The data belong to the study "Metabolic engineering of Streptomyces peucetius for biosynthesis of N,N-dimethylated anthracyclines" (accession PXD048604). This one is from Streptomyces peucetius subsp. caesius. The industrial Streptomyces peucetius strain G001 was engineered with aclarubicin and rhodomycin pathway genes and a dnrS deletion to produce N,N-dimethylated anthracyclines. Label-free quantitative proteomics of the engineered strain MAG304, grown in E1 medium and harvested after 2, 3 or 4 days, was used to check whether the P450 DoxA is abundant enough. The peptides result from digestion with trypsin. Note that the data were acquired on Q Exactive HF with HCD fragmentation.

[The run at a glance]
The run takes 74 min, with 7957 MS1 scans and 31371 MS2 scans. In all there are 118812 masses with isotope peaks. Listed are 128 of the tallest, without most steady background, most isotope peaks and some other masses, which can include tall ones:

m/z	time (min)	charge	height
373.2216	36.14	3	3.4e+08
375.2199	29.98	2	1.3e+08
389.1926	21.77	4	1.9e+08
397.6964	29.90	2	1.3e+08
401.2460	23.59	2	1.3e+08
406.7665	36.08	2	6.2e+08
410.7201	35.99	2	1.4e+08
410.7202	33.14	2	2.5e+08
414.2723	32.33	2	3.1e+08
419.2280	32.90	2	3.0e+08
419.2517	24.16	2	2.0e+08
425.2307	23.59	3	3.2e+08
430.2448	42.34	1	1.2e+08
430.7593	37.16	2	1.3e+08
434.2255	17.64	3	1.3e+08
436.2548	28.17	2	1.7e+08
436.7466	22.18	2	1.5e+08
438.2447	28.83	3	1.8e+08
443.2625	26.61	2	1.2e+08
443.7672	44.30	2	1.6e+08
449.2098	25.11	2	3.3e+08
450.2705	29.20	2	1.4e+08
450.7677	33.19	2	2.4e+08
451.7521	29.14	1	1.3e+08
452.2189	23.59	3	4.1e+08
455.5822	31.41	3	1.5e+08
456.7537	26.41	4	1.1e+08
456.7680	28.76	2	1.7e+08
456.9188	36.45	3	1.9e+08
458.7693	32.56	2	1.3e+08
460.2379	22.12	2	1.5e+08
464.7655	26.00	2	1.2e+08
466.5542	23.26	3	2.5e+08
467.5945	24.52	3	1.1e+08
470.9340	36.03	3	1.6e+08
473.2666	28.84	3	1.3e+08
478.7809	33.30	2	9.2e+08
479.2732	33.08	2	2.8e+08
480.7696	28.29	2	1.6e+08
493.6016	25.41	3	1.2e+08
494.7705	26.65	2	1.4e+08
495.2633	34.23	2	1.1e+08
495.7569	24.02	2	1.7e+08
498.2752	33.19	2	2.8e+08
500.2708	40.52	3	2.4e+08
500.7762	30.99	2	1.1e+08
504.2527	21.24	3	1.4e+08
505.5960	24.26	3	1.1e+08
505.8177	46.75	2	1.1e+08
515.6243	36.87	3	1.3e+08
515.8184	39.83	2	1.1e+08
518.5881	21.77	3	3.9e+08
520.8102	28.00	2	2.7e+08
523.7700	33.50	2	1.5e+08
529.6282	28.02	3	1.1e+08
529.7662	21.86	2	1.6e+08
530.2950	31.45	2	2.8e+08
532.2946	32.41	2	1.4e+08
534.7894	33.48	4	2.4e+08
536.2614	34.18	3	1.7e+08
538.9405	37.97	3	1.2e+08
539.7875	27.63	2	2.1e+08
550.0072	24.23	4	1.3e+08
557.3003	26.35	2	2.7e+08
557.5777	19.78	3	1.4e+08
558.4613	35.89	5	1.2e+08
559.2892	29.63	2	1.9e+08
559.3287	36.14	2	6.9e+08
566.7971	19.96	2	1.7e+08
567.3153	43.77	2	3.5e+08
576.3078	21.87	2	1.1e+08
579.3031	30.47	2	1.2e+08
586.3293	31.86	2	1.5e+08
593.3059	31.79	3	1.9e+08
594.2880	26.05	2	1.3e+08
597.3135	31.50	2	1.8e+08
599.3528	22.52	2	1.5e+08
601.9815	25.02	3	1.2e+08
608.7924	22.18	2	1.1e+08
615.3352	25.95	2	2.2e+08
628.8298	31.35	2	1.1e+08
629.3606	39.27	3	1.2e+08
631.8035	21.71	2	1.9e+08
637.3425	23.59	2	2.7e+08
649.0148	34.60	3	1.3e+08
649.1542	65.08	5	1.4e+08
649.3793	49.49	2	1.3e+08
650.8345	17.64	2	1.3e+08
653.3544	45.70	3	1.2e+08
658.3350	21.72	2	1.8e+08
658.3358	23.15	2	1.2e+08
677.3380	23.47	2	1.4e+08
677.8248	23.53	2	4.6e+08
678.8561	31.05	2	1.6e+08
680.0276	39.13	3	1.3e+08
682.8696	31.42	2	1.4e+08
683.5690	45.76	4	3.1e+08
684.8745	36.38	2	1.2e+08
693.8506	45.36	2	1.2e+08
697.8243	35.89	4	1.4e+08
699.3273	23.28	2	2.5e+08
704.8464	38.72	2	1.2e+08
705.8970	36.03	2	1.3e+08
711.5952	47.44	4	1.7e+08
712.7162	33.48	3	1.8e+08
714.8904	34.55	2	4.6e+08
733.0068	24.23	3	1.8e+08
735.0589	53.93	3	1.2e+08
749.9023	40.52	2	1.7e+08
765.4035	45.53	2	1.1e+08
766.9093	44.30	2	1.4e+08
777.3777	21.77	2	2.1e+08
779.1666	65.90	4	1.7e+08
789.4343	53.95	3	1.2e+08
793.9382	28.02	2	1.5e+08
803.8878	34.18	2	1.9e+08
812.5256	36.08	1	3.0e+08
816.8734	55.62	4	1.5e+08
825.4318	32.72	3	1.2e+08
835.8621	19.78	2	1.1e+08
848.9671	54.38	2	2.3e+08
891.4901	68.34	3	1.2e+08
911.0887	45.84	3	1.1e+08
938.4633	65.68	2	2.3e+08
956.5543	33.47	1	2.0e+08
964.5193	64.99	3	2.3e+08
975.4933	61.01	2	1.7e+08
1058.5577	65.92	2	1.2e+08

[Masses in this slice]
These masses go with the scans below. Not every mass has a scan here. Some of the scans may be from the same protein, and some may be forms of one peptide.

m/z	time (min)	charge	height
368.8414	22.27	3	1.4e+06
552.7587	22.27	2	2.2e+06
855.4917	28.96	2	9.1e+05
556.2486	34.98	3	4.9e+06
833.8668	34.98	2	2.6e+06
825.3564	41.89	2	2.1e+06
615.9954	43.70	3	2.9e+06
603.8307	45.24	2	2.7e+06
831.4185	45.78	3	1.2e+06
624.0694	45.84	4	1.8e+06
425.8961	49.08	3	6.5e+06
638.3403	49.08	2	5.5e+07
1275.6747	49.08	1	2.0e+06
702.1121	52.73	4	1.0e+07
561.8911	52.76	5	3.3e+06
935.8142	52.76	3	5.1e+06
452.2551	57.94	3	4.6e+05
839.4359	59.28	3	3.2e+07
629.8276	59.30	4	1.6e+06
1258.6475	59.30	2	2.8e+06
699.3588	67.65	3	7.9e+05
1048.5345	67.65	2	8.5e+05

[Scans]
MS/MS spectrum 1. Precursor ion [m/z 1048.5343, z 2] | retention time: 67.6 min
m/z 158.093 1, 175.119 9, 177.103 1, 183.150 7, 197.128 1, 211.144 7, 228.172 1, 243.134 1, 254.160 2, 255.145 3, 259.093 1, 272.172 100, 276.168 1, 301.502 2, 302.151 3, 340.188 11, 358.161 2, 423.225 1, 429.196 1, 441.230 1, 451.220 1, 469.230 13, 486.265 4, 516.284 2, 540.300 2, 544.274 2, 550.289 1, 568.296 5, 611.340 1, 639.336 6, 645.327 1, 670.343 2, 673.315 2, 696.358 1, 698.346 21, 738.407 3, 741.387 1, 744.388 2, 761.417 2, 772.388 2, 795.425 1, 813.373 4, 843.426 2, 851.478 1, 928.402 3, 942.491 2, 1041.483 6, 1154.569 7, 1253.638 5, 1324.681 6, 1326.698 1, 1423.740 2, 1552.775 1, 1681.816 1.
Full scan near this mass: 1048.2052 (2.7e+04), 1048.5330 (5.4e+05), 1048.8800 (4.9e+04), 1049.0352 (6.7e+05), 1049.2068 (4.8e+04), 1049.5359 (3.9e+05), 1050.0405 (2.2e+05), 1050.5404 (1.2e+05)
Marked peaks:
158.093: y1-NH3
175.119: y1
177.103: a2
183.150: internal PL-CO
211.144: internal PL
243.134: internal LE
254.160: y2-H2O
255.145: y2-NH3
259.093: internal EE
272.172: y2
302.151: b3
340.188: internal PLE
358.161: internal EEV
429.196: internal EEVA
469.230: internal PLEE
486.265: y4
516.284: a5
544.274: b5
568.296: internal PLEEV
639.336: internal PLEEVA
645.327: a6
673.315: b6
698.346: y6
744.388: a7
772.388: b7
813.373: y7
843.426: b8
928.402: y8
942.491: b9
1041.483: y9
1154.569: y10
1253.638: y11
1324.681: y12
1423.740: y13
1552.775: y14
1681.816: y15
Hits: {"GFPLEEVAVLLDDPDVDPR": "99%"}

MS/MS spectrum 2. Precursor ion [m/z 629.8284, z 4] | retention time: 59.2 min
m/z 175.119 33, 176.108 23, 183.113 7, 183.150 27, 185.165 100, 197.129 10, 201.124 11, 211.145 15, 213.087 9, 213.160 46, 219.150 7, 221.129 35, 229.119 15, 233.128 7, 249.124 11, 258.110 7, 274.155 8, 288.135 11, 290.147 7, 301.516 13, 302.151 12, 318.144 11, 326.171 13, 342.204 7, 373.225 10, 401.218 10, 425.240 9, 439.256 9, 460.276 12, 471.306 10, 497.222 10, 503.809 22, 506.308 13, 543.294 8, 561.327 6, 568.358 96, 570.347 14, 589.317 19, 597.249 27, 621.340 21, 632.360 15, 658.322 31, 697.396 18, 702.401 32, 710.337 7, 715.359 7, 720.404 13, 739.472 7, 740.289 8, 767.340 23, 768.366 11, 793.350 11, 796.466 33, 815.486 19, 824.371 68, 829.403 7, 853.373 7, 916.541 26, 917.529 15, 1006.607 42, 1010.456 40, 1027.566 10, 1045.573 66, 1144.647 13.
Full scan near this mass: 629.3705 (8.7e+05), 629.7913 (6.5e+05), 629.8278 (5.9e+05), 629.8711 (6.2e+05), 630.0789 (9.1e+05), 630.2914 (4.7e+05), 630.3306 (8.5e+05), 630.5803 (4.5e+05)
Marked peaks:
175.119: y1
258.110: internal AAD
302.151: internal PGF
318.144: internal GPY
326.171: internal DPI
401.218: internal PGFV
425.240: internal DPIV
439.256: internal PIVE
471.306: y4
503.809: y9^2
543.294: internal PGFVAA
561.327: y10^2
568.358: y5
632.360: y12^2
697.396: y6
740.289: b7
796.466: y7
853.373: b8
1006.607: y9
Hits: {"SGYDGPYLPGFVAADPIVEPPAKR": "90%"}
Probably mixed in: IVETLIEEALK/2 at m/z 629.37, with b2 213.160, b3 342.204, y4 460.276, y5 589.317, y6 702.401, y7 815.486, y8 916.541, y9 1045.573, y10 1144.647

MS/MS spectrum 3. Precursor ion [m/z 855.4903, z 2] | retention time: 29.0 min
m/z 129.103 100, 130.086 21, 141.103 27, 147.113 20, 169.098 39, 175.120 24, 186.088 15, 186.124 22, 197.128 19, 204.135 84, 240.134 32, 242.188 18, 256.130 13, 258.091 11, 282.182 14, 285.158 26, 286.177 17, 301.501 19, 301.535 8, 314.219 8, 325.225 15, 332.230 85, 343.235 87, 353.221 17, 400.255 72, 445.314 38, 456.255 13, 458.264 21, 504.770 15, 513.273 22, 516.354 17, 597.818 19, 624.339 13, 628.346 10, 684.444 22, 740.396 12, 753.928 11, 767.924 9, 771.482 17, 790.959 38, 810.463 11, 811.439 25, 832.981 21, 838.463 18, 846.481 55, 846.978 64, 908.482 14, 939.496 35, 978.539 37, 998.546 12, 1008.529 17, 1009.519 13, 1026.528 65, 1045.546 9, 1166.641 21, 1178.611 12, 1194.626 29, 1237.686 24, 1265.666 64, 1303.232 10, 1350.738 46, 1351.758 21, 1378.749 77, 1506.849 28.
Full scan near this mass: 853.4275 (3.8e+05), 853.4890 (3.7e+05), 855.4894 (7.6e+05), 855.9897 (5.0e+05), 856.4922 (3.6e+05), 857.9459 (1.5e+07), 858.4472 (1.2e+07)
Marked peaks: no ion series assigned
Hits: no peptide assigned

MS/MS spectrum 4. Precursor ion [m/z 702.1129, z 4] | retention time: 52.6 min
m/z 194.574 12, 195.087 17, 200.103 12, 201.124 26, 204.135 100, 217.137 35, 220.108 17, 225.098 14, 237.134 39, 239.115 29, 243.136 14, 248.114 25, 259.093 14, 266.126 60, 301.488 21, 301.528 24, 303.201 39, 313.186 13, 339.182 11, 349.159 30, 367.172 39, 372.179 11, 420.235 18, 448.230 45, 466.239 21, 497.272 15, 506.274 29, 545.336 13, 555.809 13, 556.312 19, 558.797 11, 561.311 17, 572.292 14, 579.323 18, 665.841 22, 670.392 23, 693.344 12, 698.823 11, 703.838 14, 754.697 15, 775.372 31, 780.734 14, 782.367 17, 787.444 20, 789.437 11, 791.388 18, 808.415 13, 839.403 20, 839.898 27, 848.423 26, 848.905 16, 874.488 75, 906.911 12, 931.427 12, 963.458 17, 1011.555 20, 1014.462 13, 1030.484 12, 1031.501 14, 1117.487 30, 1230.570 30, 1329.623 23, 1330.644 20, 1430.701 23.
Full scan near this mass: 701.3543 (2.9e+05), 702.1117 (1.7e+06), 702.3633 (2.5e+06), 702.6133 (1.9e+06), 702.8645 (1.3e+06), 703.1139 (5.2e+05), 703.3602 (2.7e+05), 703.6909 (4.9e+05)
Marked peaks:
195.087: internal GH
201.124: internal TV
204.135: y2
225.098: internal HS
237.134: internal VH
239.115: internal HT
243.136: internal LE
248.114: b3-H2O
259.093: internal EE
266.126: b3
303.201: y3
349.159: b4-H2O
367.172: b4
448.230: b5-H2O
466.239: b5
497.272: y9-H2O^2
506.274: y9^2
545.336: y5
555.809: y10^2
561.311: b6-H2O
579.323: b6
698.823: b13^2
780.734: y21^3
782.367: b15-NH3^2
787.444: y7
839.403: b16-H2O^2
839.898: b16-NH3^2
848.423: b16^2
874.488: y8
1011.555: y9
1330.644: y24-NH3^2
Hits: {"AGHTVIGYDRNPDLADVHSLEELVGK": "90%"}

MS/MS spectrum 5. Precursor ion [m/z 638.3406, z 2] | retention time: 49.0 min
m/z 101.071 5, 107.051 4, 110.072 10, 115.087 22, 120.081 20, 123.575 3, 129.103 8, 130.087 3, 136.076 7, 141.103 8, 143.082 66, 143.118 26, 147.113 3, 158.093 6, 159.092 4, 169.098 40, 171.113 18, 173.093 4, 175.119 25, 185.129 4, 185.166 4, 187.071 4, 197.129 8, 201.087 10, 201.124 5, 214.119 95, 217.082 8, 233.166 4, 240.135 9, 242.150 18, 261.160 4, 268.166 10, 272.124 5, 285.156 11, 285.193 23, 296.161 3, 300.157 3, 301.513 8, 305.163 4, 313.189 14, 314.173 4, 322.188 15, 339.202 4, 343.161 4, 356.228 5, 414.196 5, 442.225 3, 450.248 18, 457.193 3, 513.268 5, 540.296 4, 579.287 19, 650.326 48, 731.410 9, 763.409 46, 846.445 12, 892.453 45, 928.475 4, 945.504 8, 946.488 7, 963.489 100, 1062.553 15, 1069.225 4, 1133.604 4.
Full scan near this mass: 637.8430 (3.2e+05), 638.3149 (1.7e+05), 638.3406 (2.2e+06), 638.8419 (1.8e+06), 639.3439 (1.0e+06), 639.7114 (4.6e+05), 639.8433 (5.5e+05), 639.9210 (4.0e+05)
Marked peaks:
101.071: Q immonium
115.087: a2
120.081: F immonium
143.082: b2
143.118: internal AV-CO
158.093: y1-NH3
171.113: internal AV
173.093: internal AE-CO
175.119: y1
185.129: internal LA
201.087: internal AE
214.119: b3
242.150: internal AAV
285.193: a4
296.161: internal AEL-H2O
300.157: internal VAE
305.163: y2-NH3
313.189: b4
314.173: internal AEL
322.188: y2
450.248: y3
513.268: b6
579.287: y4
650.326: y5
763.409: y6
892.453: y7
963.489: y8
1062.553: y9
1133.604: y10
Hits: {"AAAVAELAEQFR": "99%"}

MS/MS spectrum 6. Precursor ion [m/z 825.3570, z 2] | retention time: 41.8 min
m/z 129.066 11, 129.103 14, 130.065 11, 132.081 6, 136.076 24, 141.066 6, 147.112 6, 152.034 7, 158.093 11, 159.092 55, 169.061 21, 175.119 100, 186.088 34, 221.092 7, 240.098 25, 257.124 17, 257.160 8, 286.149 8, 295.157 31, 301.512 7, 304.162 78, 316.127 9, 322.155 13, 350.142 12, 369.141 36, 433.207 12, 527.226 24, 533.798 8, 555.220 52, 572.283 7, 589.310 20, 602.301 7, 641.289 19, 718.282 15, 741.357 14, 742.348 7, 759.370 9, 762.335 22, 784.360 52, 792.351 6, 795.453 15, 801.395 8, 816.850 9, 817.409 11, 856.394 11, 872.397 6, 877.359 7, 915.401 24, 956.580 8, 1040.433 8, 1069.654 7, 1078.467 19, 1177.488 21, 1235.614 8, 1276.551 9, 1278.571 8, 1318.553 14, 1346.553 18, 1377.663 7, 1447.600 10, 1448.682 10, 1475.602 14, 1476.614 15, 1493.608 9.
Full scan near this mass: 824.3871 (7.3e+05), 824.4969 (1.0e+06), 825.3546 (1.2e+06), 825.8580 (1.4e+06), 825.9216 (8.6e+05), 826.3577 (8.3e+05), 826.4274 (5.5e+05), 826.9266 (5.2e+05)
Marked peaks:
136.076: Y immonium
158.093: y1-NH3
159.092: W immonium
175.119: y1
240.098: b2
286.149: y2-H2O
304.162: y2
316.127: internal EW
369.141: b3
433.207: y3
527.226: a4
555.220: b4
572.283: y4-NH3
589.310: y4
641.289: y9^2
718.282: b5
784.360: y6-NH3
801.395: y6
816.850: p-NH3^2
915.401: y7-NH3
1078.467: y8-NH3
1318.553: a10
1346.553: b10
1447.600: a11
1475.602: b11
1476.614: b11 iso1
Hits: {"[-17.0265]-QQEWYMPDREER": "99%"}
Probably mixed in: ANAAAGERDFAFGVVR/2 at m/z 825.93, with b2 186.088, b3 257.124, y7 795.453, b9 856.394, b14 1377.663

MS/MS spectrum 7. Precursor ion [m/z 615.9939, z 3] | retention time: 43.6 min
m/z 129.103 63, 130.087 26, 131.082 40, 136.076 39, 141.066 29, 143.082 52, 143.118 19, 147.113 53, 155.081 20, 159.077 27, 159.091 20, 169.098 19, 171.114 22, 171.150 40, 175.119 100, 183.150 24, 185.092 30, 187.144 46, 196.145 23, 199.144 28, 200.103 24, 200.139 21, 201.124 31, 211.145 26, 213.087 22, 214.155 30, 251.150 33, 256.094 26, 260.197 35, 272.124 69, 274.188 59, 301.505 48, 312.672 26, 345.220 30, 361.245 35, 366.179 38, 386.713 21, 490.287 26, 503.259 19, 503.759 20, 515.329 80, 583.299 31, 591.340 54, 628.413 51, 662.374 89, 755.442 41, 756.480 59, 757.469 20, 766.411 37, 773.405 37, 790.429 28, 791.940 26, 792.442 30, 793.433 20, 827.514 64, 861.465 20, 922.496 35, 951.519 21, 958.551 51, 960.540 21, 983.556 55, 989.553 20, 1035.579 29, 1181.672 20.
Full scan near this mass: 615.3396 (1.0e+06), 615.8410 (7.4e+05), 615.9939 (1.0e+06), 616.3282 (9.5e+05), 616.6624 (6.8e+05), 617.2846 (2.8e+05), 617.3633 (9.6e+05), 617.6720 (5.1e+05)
Marked peaks: no ion series assigned
Hits: no peptide assigned

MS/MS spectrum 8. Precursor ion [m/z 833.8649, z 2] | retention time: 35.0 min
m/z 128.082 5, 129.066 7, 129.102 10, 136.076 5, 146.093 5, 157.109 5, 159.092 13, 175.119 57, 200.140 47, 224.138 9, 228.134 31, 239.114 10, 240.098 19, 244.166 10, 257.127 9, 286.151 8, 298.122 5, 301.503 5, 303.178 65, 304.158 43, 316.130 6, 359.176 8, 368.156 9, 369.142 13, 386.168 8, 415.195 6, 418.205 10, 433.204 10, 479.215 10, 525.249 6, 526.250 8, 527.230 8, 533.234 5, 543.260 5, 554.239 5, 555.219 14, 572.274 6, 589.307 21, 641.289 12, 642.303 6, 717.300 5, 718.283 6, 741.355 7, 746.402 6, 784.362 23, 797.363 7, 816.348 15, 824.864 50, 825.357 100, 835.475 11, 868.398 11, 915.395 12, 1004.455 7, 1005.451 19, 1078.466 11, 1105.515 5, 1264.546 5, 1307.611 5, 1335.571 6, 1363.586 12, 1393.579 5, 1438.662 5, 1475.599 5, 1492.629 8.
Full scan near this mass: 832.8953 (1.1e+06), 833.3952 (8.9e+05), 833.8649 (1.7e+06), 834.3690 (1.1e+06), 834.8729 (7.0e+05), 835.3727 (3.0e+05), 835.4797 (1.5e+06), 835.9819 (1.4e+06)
Relative to scan 6, this peptide measures about 17.02 Da heavier. Shared peaks include scan 6's y1, y2, y3, y4 and y9^2. Moved by the same mass: scan 6's b10 to 1363.586, b11 to 1492.629.
Marked peaks:
136.076: Y immonium
157.109: y1-H2O
159.092: W immonium
175.119: y1
239.114: b2-H2O
240.098: b2-NH3
257.127: b2
286.151: y2-H2O
298.122: internal EW-H2O
304.158: y2
316.130: internal EW
368.156: b3-H2O
369.142: b3-NH3
386.168: b3
415.195: y3-H2O
433.204: y3
554.239: b4-H2O
555.219: b4-NH3
572.274: y4-NH3
589.307: y4
641.289: y9^2
717.300: b5-H2O
718.283: b5-NH3
784.362: y6-NH3
824.864: p-H2O^2
825.357: p-NH3^2
915.395: y7-NH3
1078.466: y8-NH3
1264.546: y9-NH3
1363.586: b10
1393.579: y10-NH3
1475.599: b11-NH3
1492.629: b11
Hits: {"QQEWYMPDREER": "90%"}

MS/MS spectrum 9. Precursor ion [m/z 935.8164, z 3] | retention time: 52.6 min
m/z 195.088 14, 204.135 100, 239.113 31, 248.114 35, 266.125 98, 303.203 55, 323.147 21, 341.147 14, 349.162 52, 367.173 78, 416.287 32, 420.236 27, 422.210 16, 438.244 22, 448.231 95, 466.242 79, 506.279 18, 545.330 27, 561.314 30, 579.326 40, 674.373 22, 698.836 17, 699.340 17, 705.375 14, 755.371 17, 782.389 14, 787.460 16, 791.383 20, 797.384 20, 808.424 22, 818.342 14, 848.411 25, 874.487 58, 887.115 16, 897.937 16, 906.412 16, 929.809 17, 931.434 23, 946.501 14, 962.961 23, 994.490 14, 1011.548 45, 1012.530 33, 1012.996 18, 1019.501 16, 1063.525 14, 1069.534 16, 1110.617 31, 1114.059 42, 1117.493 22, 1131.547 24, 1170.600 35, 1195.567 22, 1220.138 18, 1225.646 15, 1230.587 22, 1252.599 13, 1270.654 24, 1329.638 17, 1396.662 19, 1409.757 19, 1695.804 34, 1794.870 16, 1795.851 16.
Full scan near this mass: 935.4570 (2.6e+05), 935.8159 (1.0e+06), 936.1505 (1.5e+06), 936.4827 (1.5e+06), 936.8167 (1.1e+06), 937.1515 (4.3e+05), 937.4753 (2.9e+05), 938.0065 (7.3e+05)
Same neutral mass as scan 4, in a different charge state and at about the same time. Shared peaks include that scan's b16^2, y2, y3, y5, y7, y8, y9 and y9^2.
Marked peaks:
195.088: internal GH
204.135: y2
239.113: internal HT
248.114: b3-H2O
266.125: b3
303.203: y3
349.162: b4-H2O
367.173: b4
416.287: y4
438.244: a5
448.231: b5-H2O
466.242: b5
506.279: y9^2
545.330: y5
561.314: b6-H2O
579.326: b6
674.373: y6
698.836: b13^2
699.340: b13^2 iso1
755.371: b14^2
782.389: b15-NH3^2
787.460: y7
848.411: b16^2
874.487: y8
897.937: b17^2
929.809: p-H2O^3
946.501: y17^2
1011.548: y9
1110.617: y10
1114.059: y20^2
1170.600: y21^2
1195.567: b22^2
1220.138: y22^2
1225.646: y11
1270.654: y23^2
1396.662: b13
1409.757: y13
1695.804: b16
1794.870: b17
Hits: {"AGHTVIGYDRNPDLADVHSLEELVGK": "99%"}

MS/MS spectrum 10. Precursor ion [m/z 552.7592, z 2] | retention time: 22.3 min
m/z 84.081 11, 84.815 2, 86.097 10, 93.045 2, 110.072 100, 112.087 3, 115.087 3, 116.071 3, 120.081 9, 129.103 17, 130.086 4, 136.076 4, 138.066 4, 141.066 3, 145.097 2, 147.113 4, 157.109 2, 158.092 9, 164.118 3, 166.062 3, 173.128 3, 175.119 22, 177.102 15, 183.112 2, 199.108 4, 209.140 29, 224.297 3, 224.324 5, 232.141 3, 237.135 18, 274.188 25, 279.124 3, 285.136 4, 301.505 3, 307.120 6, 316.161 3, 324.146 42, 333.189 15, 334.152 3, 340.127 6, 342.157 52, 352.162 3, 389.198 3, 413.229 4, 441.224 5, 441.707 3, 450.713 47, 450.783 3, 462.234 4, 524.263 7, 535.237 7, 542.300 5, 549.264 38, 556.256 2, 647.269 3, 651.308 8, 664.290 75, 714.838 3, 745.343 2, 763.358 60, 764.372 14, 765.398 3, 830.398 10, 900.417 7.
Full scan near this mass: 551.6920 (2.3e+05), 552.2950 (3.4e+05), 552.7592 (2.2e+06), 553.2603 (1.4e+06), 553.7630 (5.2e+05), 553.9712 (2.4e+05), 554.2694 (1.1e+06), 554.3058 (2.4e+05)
Marked peaks:
110.072: H immonium
112.087: R-NH3 immonium
120.081: F immonium
157.109: y1-H2O
158.092: y1-NH3
175.119: y1
177.102: a2
209.140: internal HV-CO
232.141: y2
237.135: internal HV
285.136: internal FH
316.161: y3-NH3
324.146: b3-H2O
333.189: y3
342.157: b3
352.162: internal HVD
413.229: a4
441.224: b4
441.707: y8-H2O^2
450.713: y8^2
462.234: y4
549.264: y5
556.256: b5
647.269: y6-NH3
664.290: y6
745.343: y7-H2O
763.358: y7
900.417: y8
Hits: {"GFHVDSETGR": "99%"}
From: Arginine deiminase (arcA, A0ABY6IDI8)

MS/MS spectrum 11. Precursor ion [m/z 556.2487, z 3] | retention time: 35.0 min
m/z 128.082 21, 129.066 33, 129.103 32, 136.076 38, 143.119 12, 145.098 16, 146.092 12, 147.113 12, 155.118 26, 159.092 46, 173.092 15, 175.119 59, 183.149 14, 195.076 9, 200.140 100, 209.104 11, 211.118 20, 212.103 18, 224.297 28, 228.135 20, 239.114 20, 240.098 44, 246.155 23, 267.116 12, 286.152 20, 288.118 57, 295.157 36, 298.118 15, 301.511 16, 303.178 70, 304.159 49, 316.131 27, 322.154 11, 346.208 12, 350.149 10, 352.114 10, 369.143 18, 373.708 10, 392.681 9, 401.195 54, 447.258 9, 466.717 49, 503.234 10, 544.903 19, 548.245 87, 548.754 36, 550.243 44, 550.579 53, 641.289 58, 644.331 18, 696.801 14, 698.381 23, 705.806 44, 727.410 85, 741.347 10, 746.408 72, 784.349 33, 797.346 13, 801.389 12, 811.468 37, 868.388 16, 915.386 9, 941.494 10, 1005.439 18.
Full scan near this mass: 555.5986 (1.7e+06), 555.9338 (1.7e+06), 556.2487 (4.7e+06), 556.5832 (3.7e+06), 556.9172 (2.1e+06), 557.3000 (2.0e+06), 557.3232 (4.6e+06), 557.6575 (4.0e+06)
Same neutral mass as scan 8, at another charge and at about the same time. The peaks in common include scan 8's y1, y2 and y9^2.
Marked peaks:
136.076: Y immonium
159.092: W immonium
175.119: y1
239.114: b2-H2O
240.098: b2-NH3
286.152: y2-H2O
295.157: y4^2
298.118: internal EW-H2O
304.159: y2
316.131: internal EW
322.154: internal WY-CO
350.149: internal WY
369.143: b3-NH3
392.681: y6-NH3^2
401.195: y6^2
466.717: y7^2
548.245: y8^2
550.243: p-H2O^3
550.579: p-NH3^3
641.289: y9^2
696.801: y10-H2O^2
705.806: y10^2
784.349: y6-NH3
801.389: y6
915.386: y7-NH3
Hits: {"QQEWYMPDREER": "99%"}

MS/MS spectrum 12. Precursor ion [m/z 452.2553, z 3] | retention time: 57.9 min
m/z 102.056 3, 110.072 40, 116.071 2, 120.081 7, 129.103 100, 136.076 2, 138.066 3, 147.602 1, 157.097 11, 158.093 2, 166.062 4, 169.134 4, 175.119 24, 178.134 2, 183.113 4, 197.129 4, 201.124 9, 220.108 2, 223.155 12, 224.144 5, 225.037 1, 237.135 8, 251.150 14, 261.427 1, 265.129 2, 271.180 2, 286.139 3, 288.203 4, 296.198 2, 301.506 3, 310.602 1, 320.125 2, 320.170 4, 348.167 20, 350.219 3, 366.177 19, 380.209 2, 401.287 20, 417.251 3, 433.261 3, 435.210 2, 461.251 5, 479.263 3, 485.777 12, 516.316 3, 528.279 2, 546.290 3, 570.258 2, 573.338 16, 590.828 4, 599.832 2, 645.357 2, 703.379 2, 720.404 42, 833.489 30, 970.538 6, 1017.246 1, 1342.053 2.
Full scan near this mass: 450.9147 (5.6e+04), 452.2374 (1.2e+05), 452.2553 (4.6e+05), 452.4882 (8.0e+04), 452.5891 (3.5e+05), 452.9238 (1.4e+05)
Marked peaks:
102.056: E immonium
110.072: H immonium
120.081: F immonium
129.103: a2
157.097: b2
158.093: y1-NH3
175.119: y1
223.155: internal HL-CO
237.135: internal VH
251.150: internal HL
271.180: y2-NH3
286.139: b3
288.203: y2
320.125: internal FGD
348.167: internal EVH-H2O
350.219: internal VHL
366.177: internal EVH
401.287: y3
417.251: y7^2
479.263: internal EVHL
485.777: y8^2
516.316: y4
573.338: y5
590.828: b11^2
599.832: y10^2
703.379: y6-NH3
720.404: y6
833.489: y7
970.538: y8
Hits: {"GVEVHLFGDLLR": "99%"}
From: Arginine deiminase (arcA, A0ABY6IDI8)

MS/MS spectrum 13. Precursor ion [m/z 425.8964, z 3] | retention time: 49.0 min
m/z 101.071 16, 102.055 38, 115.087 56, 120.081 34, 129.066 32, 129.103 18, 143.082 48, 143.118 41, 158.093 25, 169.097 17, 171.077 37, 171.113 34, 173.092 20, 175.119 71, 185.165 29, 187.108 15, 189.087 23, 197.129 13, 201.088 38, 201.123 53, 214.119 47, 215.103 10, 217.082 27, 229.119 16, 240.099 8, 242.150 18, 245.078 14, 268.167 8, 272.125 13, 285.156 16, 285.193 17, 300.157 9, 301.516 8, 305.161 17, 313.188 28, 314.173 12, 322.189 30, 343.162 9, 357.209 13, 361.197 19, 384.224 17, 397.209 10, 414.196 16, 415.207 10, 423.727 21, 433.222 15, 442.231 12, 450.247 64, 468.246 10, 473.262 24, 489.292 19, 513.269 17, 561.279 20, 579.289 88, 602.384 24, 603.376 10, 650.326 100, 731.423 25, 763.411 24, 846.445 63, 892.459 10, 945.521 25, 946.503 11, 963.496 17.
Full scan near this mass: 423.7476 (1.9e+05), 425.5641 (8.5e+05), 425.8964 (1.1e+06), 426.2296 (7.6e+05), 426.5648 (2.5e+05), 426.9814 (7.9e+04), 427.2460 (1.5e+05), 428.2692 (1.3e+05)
The same neutral mass as scan 5, in a different charge state and at about the same time. Recurring here: that scan's y1, y2, y3, y4, y5, y6, y7 and y8.
Marked peaks:
101.071: Q immonium
102.055: E immonium
115.087: a2
120.081: F immonium
143.082: b2
143.118: internal AV-CO
158.093: y1-NH3
171.113: internal AV
173.092: internal AE-CO
175.119: y1
201.088: internal AE
214.119: b3
242.150: internal AAV
285.193: a4
300.157: internal VAE
305.161: y2-NH3
313.188: b4
314.173: internal AEL
322.189: y2
384.224: b5
433.222: y3-NH3
442.231: internal LAEQ
450.247: y3
513.269: b6
561.279: y4-H2O
579.289: y4
650.326: y5
763.411: y6
892.459: y7
963.496: y8
Hits: {"AAAVAELAEQFR": "99%"}

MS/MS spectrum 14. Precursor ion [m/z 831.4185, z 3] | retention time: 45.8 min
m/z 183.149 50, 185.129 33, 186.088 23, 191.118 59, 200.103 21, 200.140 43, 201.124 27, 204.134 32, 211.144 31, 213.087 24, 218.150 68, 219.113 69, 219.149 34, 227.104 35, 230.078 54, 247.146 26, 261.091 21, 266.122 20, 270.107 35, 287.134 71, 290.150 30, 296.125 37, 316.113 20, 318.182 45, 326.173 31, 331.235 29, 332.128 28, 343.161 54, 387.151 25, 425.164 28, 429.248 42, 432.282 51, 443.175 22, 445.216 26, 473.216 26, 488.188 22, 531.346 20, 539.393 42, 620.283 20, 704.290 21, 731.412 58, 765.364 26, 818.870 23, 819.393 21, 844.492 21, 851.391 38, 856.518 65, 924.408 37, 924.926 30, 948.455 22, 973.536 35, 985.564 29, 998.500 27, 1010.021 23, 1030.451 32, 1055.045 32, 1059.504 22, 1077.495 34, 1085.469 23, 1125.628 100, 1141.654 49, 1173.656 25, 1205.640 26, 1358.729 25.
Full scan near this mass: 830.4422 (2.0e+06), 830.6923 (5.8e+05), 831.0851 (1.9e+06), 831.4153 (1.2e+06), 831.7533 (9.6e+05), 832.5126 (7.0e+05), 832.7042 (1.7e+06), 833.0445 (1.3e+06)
Marked peaks:
200.140: y2-H2O
201.124: y2-NH3
218.150: y2
270.107: b3-NH3
287.134: b3
326.173: internal VEP
331.235: y3
432.282: y4
473.216: b4
531.346: y5
620.283: b5
856.518: y8
924.408: b16^2
985.564: y9
1010.021: y18^2
1085.469: b9
1141.654: y11
Hits: {"TGQWFEHQAHQGVEPDIVTLAK selected as M+1": "99%"}

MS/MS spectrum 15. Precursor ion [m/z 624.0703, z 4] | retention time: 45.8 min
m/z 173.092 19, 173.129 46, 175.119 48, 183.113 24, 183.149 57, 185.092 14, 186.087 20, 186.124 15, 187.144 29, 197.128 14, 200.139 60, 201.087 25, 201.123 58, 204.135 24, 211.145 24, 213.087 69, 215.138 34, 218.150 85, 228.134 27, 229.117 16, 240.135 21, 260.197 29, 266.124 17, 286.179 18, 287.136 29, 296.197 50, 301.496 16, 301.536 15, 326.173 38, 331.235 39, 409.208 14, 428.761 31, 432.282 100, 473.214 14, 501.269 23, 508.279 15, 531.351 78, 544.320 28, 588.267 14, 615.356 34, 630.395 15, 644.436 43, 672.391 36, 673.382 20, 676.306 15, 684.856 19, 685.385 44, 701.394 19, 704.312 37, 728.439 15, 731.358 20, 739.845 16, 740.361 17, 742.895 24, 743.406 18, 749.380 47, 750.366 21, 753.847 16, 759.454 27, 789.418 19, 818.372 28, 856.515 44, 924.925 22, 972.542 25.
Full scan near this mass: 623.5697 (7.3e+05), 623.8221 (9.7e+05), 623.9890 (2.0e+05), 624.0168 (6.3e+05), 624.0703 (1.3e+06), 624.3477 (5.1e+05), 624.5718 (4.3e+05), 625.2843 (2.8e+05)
Marked peaks:
200.139: y2-H2O
201.123: y2-NH3
218.150: y2
286.179: internal TLA
287.136: b3
326.173: internal VEP
331.235: y3
428.761: y8^2
432.282: y4
473.214: b4
531.351: y5
644.436: y6
704.312: b12^2
753.847: b13^2
759.454: y7
818.372: b14^2
856.515: y8
Hits: {"TGQWFEHQAHQGVEPDIVTLAK selected as M+2": "99%"}

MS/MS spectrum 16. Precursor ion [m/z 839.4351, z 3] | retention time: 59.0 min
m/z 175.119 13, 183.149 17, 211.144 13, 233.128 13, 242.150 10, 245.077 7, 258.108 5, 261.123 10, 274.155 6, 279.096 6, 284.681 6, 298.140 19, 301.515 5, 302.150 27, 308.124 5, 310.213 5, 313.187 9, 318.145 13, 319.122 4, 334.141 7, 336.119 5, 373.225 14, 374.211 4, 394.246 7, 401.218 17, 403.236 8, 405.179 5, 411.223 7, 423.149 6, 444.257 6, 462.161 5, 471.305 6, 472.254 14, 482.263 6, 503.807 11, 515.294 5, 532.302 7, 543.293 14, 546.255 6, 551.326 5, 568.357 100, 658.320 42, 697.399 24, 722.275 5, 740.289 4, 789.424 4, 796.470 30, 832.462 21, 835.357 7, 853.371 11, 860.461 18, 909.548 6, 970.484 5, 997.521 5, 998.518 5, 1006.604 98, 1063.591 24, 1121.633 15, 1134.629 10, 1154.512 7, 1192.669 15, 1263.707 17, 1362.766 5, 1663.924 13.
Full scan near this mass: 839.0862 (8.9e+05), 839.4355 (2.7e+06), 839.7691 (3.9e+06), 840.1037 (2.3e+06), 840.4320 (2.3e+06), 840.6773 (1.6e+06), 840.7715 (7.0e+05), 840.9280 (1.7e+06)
Same neutral mass as scan 2, at another charge and at about the same time. Shared peaks include scan 2's b8, y1, y4, y5, y6, y7, y9 and y9^2.
Marked peaks:
175.119: y1
183.149: internal LP-CO
211.144: internal LP
233.128: internal PY-CO
242.150: internal VAA
258.108: internal AAD
261.123: internal PY
279.096: internal YD
284.681: y5^2
302.150: internal PGF
308.124: b3
310.213: internal PIV
318.145: internal GPY
336.119: internal GYD
394.246: internal PPAK
401.218: internal PGFV
423.149: b4
462.161: b5-H2O
471.305: y4
472.254: internal PGFVA
503.807: y9^2
543.293: internal PGFVAA
551.326: y5-NH3
568.357: y5
697.399: y6
722.275: b7-H2O
740.289: b7
796.470: y7
832.462: y16^2
835.357: b8-H2O
853.371: b8
909.548: y8
1006.604: y9
1121.633: y10
1154.512: b11
1192.669: y11
1263.707: y12
1362.766: y13
1663.924: y16
Hits: {"SGYDGPYLPGFVAADPIVEPPAKR": "99%"}

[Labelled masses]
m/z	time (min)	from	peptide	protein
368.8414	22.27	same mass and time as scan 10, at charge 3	GFHVDSETGR	arcA
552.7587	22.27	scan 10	GFHVDSETGR	arcA
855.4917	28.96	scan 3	not assigned	-
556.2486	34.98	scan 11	QQEWYMPDREER	-
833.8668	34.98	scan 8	QQEWYMPDREER	-
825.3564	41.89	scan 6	[-17.0265]-QQEWYMPDREER	-
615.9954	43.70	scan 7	not assigned	-
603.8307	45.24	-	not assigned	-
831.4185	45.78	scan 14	TGQWFEHQAHQGVEPDIVTLAK selected as M+1	-
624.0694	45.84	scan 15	TGQWFEHQAHQGVEPDIVTLAK selected as M+2	-
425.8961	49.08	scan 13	AAAVAELAEQFR	-
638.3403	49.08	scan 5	AAAVAELAEQFR	-
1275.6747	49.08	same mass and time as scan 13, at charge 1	AAAVAELAEQFR	-
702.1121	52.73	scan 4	AGHTVIGYDRNPDLADVHSLEELVGK	-
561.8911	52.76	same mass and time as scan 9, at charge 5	AGHTVIGYDRNPDLADVHSLEELVGK	-
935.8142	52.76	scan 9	AGHTVIGYDRNPDLADVHSLEELVGK	-
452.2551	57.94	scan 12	GVEVHLFGDLLR	arcA
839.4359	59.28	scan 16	SGYDGPYLPGFVAADPIVEPPAKR	-
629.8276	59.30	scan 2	SGYDGPYLPGFVAADPIVEPPAKR	-
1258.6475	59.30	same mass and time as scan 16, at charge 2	SGYDGPYLPGFVAADPIVEPPAKR	-
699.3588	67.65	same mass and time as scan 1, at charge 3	GFPLEEVAVLLDDPDVDPR	-
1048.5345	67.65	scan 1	GFPLEEVAVLLDDPDVDPR	-

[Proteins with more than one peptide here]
- Scans 10 and 12: 2 peptides of Arginine deiminase (arcA, A0ABY6IDI8). These scans cover residues 2-11 and 61-72 of its 410 residues.